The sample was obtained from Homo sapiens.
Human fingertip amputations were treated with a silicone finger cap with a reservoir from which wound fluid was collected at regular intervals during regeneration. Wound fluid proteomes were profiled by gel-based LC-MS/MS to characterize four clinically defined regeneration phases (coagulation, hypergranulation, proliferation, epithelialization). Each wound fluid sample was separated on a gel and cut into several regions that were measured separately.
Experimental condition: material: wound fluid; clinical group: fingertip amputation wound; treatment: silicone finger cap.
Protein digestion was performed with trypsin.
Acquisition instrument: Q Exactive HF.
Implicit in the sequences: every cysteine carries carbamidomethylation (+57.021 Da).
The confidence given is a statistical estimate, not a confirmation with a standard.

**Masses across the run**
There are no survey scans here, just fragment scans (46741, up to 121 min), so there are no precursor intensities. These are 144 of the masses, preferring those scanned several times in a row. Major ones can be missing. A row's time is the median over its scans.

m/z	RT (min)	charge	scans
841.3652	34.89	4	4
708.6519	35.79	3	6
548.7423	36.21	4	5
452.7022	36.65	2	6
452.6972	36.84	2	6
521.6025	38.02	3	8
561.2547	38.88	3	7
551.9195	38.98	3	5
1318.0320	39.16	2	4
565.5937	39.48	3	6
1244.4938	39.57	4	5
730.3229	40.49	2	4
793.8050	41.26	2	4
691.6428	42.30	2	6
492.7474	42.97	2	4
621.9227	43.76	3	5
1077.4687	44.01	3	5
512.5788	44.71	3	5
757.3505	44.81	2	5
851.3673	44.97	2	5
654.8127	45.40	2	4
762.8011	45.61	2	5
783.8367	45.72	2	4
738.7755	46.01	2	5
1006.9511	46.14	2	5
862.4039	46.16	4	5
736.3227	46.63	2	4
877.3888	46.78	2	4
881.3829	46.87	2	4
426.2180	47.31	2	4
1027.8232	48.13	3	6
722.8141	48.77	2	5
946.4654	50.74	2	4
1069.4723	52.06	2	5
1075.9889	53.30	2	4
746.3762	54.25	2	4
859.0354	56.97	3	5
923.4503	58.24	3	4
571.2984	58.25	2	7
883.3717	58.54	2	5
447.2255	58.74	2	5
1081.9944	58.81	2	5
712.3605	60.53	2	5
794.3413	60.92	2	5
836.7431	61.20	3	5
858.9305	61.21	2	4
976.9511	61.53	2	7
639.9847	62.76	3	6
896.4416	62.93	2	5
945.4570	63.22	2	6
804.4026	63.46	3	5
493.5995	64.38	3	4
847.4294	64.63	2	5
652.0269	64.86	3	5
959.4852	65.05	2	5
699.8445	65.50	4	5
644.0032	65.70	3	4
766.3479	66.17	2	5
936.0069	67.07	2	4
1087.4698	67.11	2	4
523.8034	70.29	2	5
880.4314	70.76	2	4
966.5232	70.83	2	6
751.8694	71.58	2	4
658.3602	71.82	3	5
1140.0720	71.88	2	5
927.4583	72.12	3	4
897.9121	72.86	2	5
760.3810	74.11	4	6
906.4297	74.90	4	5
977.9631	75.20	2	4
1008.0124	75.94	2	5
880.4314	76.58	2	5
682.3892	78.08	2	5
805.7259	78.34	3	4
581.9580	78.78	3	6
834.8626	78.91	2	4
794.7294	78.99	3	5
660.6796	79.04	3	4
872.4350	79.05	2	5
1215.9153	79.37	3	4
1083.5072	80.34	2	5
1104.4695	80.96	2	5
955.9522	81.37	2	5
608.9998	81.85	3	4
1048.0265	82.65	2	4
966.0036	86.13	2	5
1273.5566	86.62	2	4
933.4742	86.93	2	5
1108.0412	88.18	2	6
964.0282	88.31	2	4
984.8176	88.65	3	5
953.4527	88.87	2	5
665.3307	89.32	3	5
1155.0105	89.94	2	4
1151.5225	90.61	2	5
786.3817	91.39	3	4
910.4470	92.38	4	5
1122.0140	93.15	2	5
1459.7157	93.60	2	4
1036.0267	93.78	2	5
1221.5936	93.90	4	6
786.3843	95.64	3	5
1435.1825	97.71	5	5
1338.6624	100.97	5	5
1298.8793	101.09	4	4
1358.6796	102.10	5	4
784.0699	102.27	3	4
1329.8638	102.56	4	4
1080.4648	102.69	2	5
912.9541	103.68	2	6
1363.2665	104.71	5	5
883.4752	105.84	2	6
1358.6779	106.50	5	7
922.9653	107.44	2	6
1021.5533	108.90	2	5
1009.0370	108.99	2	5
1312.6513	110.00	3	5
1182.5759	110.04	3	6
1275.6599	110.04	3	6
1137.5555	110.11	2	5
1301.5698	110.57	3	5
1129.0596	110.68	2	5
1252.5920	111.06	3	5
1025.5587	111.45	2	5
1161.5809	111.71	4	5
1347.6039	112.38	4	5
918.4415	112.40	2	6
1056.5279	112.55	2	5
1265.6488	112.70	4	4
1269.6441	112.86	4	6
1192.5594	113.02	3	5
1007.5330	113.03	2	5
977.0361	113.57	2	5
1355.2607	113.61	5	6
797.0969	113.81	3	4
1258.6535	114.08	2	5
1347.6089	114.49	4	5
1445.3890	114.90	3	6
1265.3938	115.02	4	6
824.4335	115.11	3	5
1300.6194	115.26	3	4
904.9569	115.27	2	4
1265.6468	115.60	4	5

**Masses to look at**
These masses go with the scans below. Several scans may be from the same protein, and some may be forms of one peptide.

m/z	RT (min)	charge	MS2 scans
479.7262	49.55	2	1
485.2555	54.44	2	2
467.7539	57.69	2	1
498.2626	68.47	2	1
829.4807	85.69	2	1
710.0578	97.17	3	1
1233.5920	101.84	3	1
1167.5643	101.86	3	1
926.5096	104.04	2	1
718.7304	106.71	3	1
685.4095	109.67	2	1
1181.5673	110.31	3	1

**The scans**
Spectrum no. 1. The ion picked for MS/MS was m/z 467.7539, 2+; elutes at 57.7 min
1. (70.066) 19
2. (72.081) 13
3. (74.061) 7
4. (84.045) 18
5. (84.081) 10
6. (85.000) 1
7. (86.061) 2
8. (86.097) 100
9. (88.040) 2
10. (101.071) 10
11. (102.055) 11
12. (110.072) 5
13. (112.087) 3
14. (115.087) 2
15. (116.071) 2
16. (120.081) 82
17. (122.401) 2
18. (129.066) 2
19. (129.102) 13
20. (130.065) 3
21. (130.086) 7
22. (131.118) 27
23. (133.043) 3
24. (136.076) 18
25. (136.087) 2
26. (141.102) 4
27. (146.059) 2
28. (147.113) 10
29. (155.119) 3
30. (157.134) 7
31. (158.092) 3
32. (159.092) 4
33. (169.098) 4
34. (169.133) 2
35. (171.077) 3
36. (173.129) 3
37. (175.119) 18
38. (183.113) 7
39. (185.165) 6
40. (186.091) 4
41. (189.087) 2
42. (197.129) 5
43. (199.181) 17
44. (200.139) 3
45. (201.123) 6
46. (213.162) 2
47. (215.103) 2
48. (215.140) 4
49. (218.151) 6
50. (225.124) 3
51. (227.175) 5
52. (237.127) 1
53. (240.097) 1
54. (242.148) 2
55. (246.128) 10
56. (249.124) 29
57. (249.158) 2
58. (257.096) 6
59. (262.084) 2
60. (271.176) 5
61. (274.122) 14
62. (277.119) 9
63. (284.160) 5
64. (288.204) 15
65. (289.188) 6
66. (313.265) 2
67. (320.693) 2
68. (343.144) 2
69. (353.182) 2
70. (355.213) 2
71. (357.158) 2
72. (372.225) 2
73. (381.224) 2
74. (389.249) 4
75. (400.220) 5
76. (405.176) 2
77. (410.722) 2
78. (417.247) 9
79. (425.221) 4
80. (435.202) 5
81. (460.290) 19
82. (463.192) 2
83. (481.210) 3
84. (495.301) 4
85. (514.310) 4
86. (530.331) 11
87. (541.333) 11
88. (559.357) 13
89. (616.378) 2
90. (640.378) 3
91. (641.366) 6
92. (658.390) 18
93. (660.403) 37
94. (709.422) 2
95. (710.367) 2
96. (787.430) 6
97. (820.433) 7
Ranked matches:
* FEQLELR, 99%
From: Complement C4-A (C4A, P0C0L4) (or a close relative)
Annotated peaks: 86.097 immonium L/I, 120.081 immonium F, 249.124 a2, 84.045 immonium E-H2O, 658.390 y5, 175.119 y1, 288.204 y2, 530.331 y4, 102.055 immonium E, 101.071 immonium Q, 277.119 b2, 417.247 y3, 787.430 y6, 641.366 y5-NH3, 271.176 y2-NH3, 400.220 y3-NH3, 158.092 y1-NH3, 640.378 y5-H2O, 112.087 immonium R-NH3, 405.176 b3, 320.693 y5-H2O^2

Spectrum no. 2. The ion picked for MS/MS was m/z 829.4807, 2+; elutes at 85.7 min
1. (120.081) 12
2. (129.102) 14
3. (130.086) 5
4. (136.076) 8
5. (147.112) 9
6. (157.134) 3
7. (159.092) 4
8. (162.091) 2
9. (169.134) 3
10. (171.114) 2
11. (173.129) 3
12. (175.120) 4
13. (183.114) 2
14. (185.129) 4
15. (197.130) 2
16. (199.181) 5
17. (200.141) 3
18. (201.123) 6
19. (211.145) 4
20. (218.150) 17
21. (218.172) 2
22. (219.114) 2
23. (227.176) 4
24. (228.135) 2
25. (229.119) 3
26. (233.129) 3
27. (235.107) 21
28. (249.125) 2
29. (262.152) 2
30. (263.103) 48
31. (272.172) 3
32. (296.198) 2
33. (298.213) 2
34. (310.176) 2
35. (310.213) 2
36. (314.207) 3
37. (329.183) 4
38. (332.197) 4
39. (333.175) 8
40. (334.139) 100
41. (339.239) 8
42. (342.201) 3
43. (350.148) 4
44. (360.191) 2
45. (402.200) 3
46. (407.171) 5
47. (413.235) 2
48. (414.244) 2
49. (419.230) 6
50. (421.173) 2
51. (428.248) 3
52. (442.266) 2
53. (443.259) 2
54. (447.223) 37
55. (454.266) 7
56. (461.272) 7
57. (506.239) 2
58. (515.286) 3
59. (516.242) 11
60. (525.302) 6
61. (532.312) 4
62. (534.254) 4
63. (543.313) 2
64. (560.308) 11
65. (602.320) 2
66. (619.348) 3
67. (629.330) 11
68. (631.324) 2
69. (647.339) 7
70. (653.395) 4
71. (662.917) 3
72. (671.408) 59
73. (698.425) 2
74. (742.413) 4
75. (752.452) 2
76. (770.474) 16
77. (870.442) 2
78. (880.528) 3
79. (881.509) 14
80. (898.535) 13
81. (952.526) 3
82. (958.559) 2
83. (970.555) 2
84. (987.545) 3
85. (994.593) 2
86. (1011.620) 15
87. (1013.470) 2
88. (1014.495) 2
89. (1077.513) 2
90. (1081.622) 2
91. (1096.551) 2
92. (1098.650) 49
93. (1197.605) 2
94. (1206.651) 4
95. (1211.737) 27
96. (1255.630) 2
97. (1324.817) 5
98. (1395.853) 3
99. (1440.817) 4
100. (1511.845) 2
Ranked matches:
* DFALLSLQVPLKDAK, 99%
From: Complement C4-A (C4A, P0C0L4) (or a close relative)
Annotated peaks: 334.139 b3, 671.408 y6, 1098.650 y10, 263.103 b2, 447.223 b4, 1211.737 y11, 235.107 a2, 218.150 y2, 770.474 y7, 1011.620 y9, 881.509 y8-NH3, 129.102 y1-H2O, 898.535 y8, 120.081 immonium F, 629.330 b6-H2O, 560.308 b5, 147.112 y1, 333.175 y3, 339.239 int PLK, 454.266 int PLKD, 647.339 b6, 461.272 y4, 419.230 a4, 201.123 y2-NH3, 525.302 int PLKDA, 199.181 int LL-CO, 1324.817 y12, 130.086 y1-NH3, 653.395 y6-H2O, 332.197 int FAL, 227.176 int LL, 185.129 int AL, 742.413 b7-H2O, 211.145 int PL, 329.183 int SLQ, 532.312 a5, 1440.817 b13, 880.528 y8-H2O, 987.545 b9, 314.207 int LLS, 157.134 int AL-CO, 1395.853 y13, 428.248 int SLQV, 619.348 a6, 200.141 y2-H2O, 169.134 int VP-CO, 662.917 y12^2, 296.198 int LLS-H2O, 228.135 int QV, 298.213 int ALL, 994.593 y9-NH3, 219.114 int FA, 698.425 y13^2, 310.213 int VPL, 1081.622 y10-NH3, 442.266 int LSLQ, 1511.845 b14, 443.259 y4-H2O, 197.130 int VP

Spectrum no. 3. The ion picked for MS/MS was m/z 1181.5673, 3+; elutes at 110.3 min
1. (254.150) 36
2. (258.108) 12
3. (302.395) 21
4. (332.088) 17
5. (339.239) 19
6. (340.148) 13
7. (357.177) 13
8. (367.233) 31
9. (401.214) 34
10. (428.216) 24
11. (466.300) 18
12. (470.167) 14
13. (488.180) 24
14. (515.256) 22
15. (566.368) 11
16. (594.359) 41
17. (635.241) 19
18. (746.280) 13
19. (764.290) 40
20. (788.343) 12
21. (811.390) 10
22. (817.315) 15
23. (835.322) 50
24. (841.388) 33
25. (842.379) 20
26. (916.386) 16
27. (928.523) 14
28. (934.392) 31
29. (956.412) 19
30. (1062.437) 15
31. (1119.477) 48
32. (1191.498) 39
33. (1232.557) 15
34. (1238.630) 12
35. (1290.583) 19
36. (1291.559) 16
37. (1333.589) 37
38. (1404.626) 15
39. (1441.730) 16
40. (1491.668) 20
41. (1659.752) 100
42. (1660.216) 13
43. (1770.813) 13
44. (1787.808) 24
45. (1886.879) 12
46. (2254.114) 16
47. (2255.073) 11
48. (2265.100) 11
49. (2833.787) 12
Ranked matches:
* (ac)-ECVGFEAVQEVPVGLVQPASATLYDYYNPER, 90%
From: Complement C4-A (C4A, P0C0L4) (or a close relative)
Annotated peaks: 1659.752 y14, 835.322 b7, 1119.477 y8, 594.359 int PVGLVQ, 764.290 b6, 1191.498 b10, 1333.589 y10, 254.150 int PVG, 401.214 y3, 841.388 y6, 367.233 int PVGL, 934.392 b8, 488.180 b4, 1787.808 y15, 515.256 y4, 1491.668 y12, 635.241 b5, 956.412 y7, 1290.583 b11, 466.300 int PVGLV, 332.088 b2, 916.386 b8-H2O, 1232.557 y9, 1404.626 y11, 817.315 b7-H2O, 1062.437 b9, 470.167 b4-H2O, 746.280 b6-H2O, 357.177 int VQE, 1770.813 y15-NH3, 258.108 int QE, 1886.879 y16

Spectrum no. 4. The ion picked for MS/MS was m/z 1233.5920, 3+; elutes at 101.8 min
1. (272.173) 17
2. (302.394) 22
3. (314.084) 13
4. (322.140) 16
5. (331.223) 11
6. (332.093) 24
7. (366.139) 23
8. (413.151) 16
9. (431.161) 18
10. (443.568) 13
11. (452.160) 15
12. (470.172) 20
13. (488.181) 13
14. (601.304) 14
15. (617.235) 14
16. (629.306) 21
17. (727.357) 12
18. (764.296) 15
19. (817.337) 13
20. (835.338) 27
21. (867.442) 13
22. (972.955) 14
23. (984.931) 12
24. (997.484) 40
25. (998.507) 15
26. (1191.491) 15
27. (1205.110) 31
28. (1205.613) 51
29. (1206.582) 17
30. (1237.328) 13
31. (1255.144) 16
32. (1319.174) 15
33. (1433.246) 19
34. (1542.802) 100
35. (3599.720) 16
Ranked matches:
* (ac)-ECVGFEAVQEVPVGLVQPASATLYDYYNPERR, 40%
From: Complement C4-A (C4A, P0C0L4) (or a close relative), if the peptide is right
Annotated peaks: 1205.613 y21^2+i, 997.484 y7, 1205.110 y21^2, 835.338 b7, 332.093 b2, 470.172 b4-H2O, 431.161 b3, 413.151 b3-H2O, 764.296 b6, 1191.491 b10, 1319.174 y23^2, 617.235 b5-H2O, 488.181 b4, 314.084 b2-H2O, 331.223 y2

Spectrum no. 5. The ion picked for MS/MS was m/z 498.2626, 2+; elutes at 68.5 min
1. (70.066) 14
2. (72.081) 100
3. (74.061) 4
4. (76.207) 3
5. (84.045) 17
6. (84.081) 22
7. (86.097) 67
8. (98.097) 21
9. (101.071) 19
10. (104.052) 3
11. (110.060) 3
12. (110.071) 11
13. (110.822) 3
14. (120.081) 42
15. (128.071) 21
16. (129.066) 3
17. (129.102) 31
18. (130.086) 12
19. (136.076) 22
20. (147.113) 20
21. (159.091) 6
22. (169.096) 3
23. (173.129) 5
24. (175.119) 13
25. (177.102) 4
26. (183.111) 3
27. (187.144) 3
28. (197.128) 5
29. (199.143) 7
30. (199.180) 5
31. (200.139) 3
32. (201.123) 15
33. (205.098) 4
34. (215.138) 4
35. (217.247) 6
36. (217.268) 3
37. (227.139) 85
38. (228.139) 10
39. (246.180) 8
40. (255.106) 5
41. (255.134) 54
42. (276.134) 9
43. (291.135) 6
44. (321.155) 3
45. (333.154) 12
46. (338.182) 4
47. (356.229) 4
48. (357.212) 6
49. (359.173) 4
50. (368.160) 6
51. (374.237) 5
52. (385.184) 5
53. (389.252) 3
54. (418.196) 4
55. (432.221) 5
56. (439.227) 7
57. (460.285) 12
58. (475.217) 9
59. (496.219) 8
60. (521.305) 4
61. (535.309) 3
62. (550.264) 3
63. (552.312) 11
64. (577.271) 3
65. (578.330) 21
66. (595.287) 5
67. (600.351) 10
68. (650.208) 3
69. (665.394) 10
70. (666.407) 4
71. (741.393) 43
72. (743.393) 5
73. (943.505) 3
Ranked matches:
* (+26)-VEYGFQVK, 85%
From: Complement C4-A (C4A, P0C0L4) (or a close relative)
Annotated peaks: 72.081 immonium V, 227.139 a2, 255.134 b2, 741.393 y6, 120.081 immonium F, 129.102 y1-H2O, 84.081 immonium K-NH3, 136.076 immonium Y, 98.097 a1, 578.330 y5, 147.113 y1, 101.071 immonium Q, 84.045 immonium E-H2O, 333.154 int GFQ, 130.086 y1-NH3, 276.134 int FQ, 475.217 b4, 496.219 int YGFQ, 246.180 y2, 357.212 y3-NH3, 368.160 int YGF, 432.221 int GFQV, 374.237 y3, 418.196 b3, 205.098 int GF, 356.229 y3-H2O, 521.305 y4, 177.102 int GF-CO

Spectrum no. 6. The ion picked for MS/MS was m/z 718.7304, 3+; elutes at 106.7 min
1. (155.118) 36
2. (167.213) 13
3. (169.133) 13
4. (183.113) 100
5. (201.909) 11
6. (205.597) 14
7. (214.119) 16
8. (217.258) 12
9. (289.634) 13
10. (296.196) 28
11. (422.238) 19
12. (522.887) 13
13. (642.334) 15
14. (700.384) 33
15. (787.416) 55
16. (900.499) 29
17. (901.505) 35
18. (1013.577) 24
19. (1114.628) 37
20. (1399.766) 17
Ranked matches:
* (+26)-VGLSGMAIADVTLLSGFHALR, 40%
From: Complement C4-A (C4A, P0C0L4) (or a close relative), if the peptide is right
Annotated peaks: 183.113 b2, 787.416 y7, 1114.628 y10, 155.118 a2, 700.384 y6, 900.499 y8, 296.196 b3, 1013.577 y9, 422.238 b5-H2O, 1399.766 y13, 642.334 b7

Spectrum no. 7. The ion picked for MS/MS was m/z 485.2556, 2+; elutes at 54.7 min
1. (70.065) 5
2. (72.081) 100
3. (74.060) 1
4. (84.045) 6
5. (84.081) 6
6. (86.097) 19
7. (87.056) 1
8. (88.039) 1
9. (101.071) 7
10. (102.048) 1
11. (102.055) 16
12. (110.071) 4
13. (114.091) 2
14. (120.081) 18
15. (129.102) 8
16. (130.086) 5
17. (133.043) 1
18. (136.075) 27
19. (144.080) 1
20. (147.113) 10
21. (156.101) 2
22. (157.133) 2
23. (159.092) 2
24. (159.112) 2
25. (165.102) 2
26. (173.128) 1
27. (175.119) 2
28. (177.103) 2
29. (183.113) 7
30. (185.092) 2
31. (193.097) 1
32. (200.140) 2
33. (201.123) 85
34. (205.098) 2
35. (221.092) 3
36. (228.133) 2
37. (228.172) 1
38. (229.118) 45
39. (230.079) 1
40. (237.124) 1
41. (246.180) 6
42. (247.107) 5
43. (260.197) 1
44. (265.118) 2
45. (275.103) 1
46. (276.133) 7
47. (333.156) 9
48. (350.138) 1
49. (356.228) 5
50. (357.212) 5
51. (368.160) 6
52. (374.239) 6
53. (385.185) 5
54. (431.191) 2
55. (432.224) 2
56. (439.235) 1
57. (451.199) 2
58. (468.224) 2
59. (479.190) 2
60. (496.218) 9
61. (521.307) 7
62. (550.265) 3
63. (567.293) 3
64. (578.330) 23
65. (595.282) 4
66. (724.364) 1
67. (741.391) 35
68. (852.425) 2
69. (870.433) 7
Against scan 5, the neutral mass is about 26.01 Da lighter. The peaks in common include that scan's y1, y2, y3, y4, y5 and y6. Shifted by that mass: that scan's b2 to 229.118.
Ranked matches:
* VEYGFQVK, 99%
From: Complement C4-A (C4A, P0C0L4) (or a close relative)
Annotated peaks: 72.081 immonium V, 201.123 a2, 229.118 b2, 741.391 y6, 136.075 immonium Y, 578.330 y5, 120.081 immonium F, 102.055 immonium E, 147.113 y1, 333.156 int GFQ, 496.218 int YGFQ, 129.102 y1-H2O, 101.071 immonium Q, 870.433 y7, 521.307 y4, 276.133 int FQ, 246.180 y2, 84.081 immonium K-NH3, 368.160 int YGF, 374.239 y3, 84.045 immonium E-H2O, 357.212 y3-NH3, 130.086 y1-NH3, 356.228 y3-H2O, 221.092 int YG, 177.103 int GF-CO, 432.224 int GFQV, 205.098 int GF, 228.133 int QV, 852.425 y7-H2O, 200.140 int QV-CO, 431.191 b4-H2O, 724.364 y6-NH3, 228.172 y2-H2O, 193.097 int YG-CO

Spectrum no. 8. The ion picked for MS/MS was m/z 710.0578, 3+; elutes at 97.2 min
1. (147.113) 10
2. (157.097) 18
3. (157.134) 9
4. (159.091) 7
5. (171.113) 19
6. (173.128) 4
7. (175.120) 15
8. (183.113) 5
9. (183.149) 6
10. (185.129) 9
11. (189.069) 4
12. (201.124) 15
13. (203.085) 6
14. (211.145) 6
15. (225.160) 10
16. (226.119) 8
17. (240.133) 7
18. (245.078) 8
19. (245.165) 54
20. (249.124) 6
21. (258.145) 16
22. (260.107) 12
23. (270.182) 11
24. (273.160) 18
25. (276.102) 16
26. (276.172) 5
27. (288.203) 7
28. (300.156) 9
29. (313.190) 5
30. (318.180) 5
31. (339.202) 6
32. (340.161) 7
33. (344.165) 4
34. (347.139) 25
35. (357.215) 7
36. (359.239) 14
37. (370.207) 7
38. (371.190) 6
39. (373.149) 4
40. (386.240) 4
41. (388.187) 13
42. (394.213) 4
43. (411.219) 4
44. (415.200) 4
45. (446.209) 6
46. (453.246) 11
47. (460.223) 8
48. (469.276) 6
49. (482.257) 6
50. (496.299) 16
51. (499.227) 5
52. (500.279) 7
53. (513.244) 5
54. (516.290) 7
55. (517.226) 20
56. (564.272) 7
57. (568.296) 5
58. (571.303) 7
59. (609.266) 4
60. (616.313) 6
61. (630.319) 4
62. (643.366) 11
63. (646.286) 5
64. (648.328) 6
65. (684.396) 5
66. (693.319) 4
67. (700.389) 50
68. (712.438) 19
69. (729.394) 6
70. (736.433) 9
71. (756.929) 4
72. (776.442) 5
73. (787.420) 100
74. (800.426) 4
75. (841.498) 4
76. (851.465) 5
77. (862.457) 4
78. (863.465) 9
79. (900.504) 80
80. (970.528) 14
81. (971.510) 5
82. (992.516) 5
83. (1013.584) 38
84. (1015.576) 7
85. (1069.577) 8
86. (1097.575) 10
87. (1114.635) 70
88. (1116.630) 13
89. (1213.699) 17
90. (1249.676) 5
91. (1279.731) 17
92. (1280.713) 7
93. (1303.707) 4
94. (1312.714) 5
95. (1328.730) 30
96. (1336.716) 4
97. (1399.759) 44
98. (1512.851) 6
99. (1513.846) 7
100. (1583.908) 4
Ranked matches:
* VGLSGMAIADVTLLSGFHALR, 99%
From: Complement C4-A (C4A, P0C0L4) (or a close relative)
Annotated peaks: 787.420 y7, 900.504 y8, 1114.635 y10, 700.389 y6, 1399.759 y13, 1013.584 y9, 1328.730 y12, 347.139 int SGMA, 171.113 int GL, 157.097 b2, 1213.699 y11, 276.102 int SGM, 258.145 int GLS, 496.299 y4, 201.124 int LS, 175.120 y1, 359.239 y3, 260.107 int GMA, 643.366 y5, 270.182 b3, 1097.575 b12-H2O, 300.156 int IAD, 185.129 int AI, 157.134 int AI-CO, 240.133 int GLS-H2O, 1513.846 y14+i, 288.203 y2, 357.215 b4, 729.394 b8, 371.190 int AIAD, 339.202 b4-H2O, 616.313 b7, 1512.851 y14, 203.085 int MA, 183.113 int LS-H2O, 173.128 int LS-CO, 189.069 int GM, 756.929 y14^2, 394.213 y7^2, 800.426 b9

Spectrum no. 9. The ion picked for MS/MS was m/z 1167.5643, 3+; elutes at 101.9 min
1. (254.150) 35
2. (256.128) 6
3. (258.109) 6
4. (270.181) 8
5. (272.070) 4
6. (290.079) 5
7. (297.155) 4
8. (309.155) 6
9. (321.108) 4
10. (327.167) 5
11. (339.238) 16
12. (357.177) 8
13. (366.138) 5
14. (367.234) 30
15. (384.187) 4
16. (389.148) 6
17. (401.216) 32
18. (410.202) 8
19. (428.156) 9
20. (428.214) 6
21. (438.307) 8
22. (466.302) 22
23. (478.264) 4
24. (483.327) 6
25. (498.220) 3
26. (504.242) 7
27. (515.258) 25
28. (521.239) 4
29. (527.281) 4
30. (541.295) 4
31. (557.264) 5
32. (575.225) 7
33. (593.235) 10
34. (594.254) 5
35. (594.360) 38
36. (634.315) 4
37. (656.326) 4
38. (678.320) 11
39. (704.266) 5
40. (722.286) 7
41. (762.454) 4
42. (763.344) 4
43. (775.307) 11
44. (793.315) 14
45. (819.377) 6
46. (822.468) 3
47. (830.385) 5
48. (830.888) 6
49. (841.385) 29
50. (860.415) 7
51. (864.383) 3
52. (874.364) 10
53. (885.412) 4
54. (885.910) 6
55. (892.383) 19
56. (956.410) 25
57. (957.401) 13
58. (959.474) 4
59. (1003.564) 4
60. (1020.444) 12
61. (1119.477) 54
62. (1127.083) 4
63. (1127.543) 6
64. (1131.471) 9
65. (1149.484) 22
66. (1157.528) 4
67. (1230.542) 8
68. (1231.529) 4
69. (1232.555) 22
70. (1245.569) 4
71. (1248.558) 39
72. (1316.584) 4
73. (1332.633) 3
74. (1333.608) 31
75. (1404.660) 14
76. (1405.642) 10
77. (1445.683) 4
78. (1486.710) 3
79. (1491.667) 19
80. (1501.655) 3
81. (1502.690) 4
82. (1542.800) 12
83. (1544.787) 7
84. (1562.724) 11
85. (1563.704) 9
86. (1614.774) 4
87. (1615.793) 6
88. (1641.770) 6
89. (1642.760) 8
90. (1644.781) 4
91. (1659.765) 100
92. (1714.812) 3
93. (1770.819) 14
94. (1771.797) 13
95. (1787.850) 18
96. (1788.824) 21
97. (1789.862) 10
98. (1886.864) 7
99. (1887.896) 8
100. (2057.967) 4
Relative to scan 3, the neutral mass is about 42.01 Da lighter. Shared peaks include that scan's y6, y7, y8, y9, y10, y12, y14 and y16. Shifted by that mass: that scan's b2 to 290.079, b5 to 593.235, b6 to 722.286, b7 to 793.315, b8 to 892.383.
Ranked matches:
* ECVGFEAVQEVPVGLVQPASATLYDYYNPER, 99%
From: Complement C4-A (C4A, P0C0L4) (or a close relative)
Annotated peaks: 1659.765 y14, 1119.477 y8, 1248.558 b11, 594.360 int PVGLVQ, 254.150 int PVG, 401.216 y3, 1333.608 y10, 367.234 int PVGL, 841.385 y6, 515.258 y4, 956.410 y7, 1232.555 y9, 1149.484 b10, 466.302 int PVGLV, 1491.667 y12, 892.383 b8, 1787.850 y15, 793.315 b7, 1404.660 y11, 1770.819 y15-NH3, 1020.444 b9, 775.307 b7-H2O, 678.320 y5, 1562.724 y13, 593.235 b5, 874.364 b8-H2O, 1131.471 b10-H2O, 428.156 b4-H2O, 1642.760 y14-NH3, 270.181 int VGL, 357.177 int VQE, 1230.542 b11-H2O, 575.225 b5-H2O, 1886.864 y16, 722.286 b6, 428.214 int EAVQ, 256.128 int PAS, 830.888 y14^2+i, 389.148 b3, 1641.770 y14-H2O, 885.910 y15-NH3^2, 258.109 int QE, 830.385 y14^2, 704.266 b6-H2O, 290.079 b2, 327.167 int PASA, 1614.774 b15, 1231.529 b11-NH3, 885.412 y15-H2O^2, 384.187 y3-NH3, 1127.083 y20^2, 541.295 int PASATL, 297.155 int QPA, 1316.584 y10-NH3, 272.070 b2-H2O

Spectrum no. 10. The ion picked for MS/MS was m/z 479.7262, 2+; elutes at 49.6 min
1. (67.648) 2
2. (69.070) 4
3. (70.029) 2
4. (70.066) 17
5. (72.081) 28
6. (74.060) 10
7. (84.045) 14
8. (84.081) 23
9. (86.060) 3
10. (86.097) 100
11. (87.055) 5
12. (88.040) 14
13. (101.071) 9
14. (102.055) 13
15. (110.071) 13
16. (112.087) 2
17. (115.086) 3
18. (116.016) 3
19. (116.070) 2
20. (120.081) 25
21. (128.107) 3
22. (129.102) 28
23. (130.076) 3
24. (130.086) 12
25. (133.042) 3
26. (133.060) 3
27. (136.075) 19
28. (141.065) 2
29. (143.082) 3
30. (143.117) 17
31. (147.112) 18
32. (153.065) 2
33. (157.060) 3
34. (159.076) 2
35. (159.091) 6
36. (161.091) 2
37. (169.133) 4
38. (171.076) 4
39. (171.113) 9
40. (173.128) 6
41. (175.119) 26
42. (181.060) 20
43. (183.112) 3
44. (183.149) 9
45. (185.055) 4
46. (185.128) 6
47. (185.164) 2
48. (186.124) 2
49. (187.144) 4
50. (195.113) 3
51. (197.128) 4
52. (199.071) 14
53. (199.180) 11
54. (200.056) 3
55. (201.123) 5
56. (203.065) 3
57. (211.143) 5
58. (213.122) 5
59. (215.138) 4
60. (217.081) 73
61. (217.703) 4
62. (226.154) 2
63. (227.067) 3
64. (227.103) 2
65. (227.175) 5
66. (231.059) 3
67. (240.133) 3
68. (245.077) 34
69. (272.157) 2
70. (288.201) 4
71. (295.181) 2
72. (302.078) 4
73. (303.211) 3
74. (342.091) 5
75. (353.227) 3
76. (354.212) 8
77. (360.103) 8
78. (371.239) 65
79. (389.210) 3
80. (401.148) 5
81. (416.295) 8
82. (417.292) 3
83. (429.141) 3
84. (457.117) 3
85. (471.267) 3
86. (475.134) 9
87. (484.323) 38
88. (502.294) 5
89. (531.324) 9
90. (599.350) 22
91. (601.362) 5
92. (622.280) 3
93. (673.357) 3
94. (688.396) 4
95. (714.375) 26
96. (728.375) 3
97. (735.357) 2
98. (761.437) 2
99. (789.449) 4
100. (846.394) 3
Ranked matches:
* DEDDIPVR, 98%
From: Complement C4-A (C4A, P0C0L4) (or a close relative)
Annotated peaks: 86.097 immonium L/I, 217.081 a2, 371.239 y3, 484.323 y4, 245.077 b2, 72.081 immonium V, 714.375 y6, 175.119 y1, 599.350 y5, 70.066 immonium P, 84.045 immonium E-H2O, 88.040 a1, 102.055 immonium E, 475.134 b4, 183.149 int IP-CO, 354.212 y3-NH3, 360.103 b3, 342.091 b3-H2O, 211.143 int IP, 197.128 int PV, 169.133 int PV-CO, 457.117 b4-H2O, 227.067 b2-H2O, 231.059 int DD, 353.227 y3-H2O, 203.065 int DD-CO, 112.087 immonium R-NH3

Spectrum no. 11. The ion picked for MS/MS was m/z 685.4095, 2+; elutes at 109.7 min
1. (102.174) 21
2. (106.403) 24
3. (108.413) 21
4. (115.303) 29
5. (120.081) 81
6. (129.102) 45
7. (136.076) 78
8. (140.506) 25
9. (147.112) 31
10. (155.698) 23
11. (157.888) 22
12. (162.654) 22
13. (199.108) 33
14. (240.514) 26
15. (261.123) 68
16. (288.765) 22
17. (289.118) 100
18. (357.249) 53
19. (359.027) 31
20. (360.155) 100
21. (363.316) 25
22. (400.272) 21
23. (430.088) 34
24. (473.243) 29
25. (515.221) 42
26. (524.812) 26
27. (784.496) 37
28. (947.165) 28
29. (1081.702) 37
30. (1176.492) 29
Ranked matches:
* (+26)-DFALLSLQVPLK, 75%
From: Complement C4-A (C4A, P0C0L4) (or a close relative), if the peptide is right
Annotated peaks: 289.118 b2, 360.155 b3, 120.081 immonium F, 261.123 a2, 357.249 y3, 129.102 y1-H2O, 784.496 y7, 1081.702 y10, 147.112 y1, 473.243 b4

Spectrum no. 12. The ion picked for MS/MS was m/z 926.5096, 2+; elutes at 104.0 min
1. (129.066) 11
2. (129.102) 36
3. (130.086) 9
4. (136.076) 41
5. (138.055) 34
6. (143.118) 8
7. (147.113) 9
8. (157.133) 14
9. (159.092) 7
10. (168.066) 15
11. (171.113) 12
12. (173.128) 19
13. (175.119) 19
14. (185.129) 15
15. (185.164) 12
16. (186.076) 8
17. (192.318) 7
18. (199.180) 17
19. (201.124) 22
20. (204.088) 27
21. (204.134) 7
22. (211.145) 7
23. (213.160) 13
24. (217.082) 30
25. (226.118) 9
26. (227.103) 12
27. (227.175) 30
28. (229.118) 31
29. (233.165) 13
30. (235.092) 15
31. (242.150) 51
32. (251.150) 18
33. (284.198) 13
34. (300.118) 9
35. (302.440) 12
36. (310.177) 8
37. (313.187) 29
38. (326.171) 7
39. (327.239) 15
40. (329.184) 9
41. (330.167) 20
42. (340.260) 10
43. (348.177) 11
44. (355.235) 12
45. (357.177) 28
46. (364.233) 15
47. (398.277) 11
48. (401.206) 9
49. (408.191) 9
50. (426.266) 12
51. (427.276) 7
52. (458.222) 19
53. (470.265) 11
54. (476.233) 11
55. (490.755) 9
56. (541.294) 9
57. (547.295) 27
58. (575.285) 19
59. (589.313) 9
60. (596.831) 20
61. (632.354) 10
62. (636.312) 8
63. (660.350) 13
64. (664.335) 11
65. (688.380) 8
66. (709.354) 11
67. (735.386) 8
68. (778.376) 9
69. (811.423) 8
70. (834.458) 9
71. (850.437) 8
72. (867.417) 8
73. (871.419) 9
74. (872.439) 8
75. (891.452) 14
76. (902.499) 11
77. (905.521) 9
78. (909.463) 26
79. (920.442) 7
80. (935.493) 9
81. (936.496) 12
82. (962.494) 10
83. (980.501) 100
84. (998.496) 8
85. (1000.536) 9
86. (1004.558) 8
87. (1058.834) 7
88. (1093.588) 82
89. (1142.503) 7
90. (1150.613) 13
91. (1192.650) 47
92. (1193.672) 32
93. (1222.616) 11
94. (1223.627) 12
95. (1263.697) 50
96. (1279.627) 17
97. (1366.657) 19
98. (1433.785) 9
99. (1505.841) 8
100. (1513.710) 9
Ranked matches:
* LHLETDSLALVALGALDT, 99%
From: Complement C4-A (C4A, P0C0L4) (or a close relative)
Annotated peaks: 980.501 b9, 1093.588 b10, 242.150 int ALG, 1263.697 b12, 1192.650 b11, 217.082 y2-H2O, 313.187 int ALGA, 357.177 int GALD, 547.295 b10^2, 909.463 b8, 330.167 y3-H2O, 596.831 b11^2, 458.222 y5-H2O, 251.150 b2, 364.233 b3, 235.092 y2, 891.452 b8-H2O, 284.198 int ALV, 660.350 y7, 355.235 int ALVA, 348.177 y3, 709.354 b6, 476.233 y5, 962.494 b9-H2O, 632.354 b12^2, 490.755 b9^2, 1433.785 b14, 401.206 y4-H2O, 589.313 y6, 778.376 b7-H2O

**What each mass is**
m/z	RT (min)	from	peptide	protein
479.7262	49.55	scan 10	DEDDIPVR	C4A (or a close relative)
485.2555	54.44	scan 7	VEYGFQVK	C4A (or a close relative)
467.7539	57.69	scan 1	FEQLELR	C4A (or a close relative)
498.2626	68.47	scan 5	(+26)-VEYGFQVK	C4A (or a close relative)
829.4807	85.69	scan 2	DFALLSLQVPLKDAK	C4A (or a close relative)
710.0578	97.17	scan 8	VGLSGMAIADVTLLSGFHALR	C4A (or a close relative)
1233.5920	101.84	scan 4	(ac)-ECVGFEAVQEVPVGLVQPASATLYDYYNPERR (only a guess)	C4A (or a close relative), if the peptide is right
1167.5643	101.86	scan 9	ECVGFEAVQEVPVGLVQPASATLYDYYNPER	C4A (or a close relative)
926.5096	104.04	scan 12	LHLETDSLALVALGALDT	C4A (or a close relative)
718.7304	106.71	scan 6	(+26)-VGLSGMAIADVTLLSGFHALR (only a guess)	C4A (or a close relative), if the peptide is right
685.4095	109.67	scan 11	(+26)-DFALLSLQVPLK (uncertain)	C4A (or a close relative), if the peptide is right
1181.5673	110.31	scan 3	(ac)-ECVGFEAVQEVPVGLVQPASATLYDYYNPER	C4A (or a close relative)

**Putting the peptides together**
- Scans 1, 2, 3, 5, 7, 8, 9, 10 and 12: 7 peptides of Complement C4-A (C4A, P0C0L4). These scans cover residues 81-95, 589-606, 768-775, 846-852, 1478-1498, 1534-1564 and 1623-1630 of its 1744 residues. Each could also come from a close relative. Scans 4, 6 and 11 may belong here too.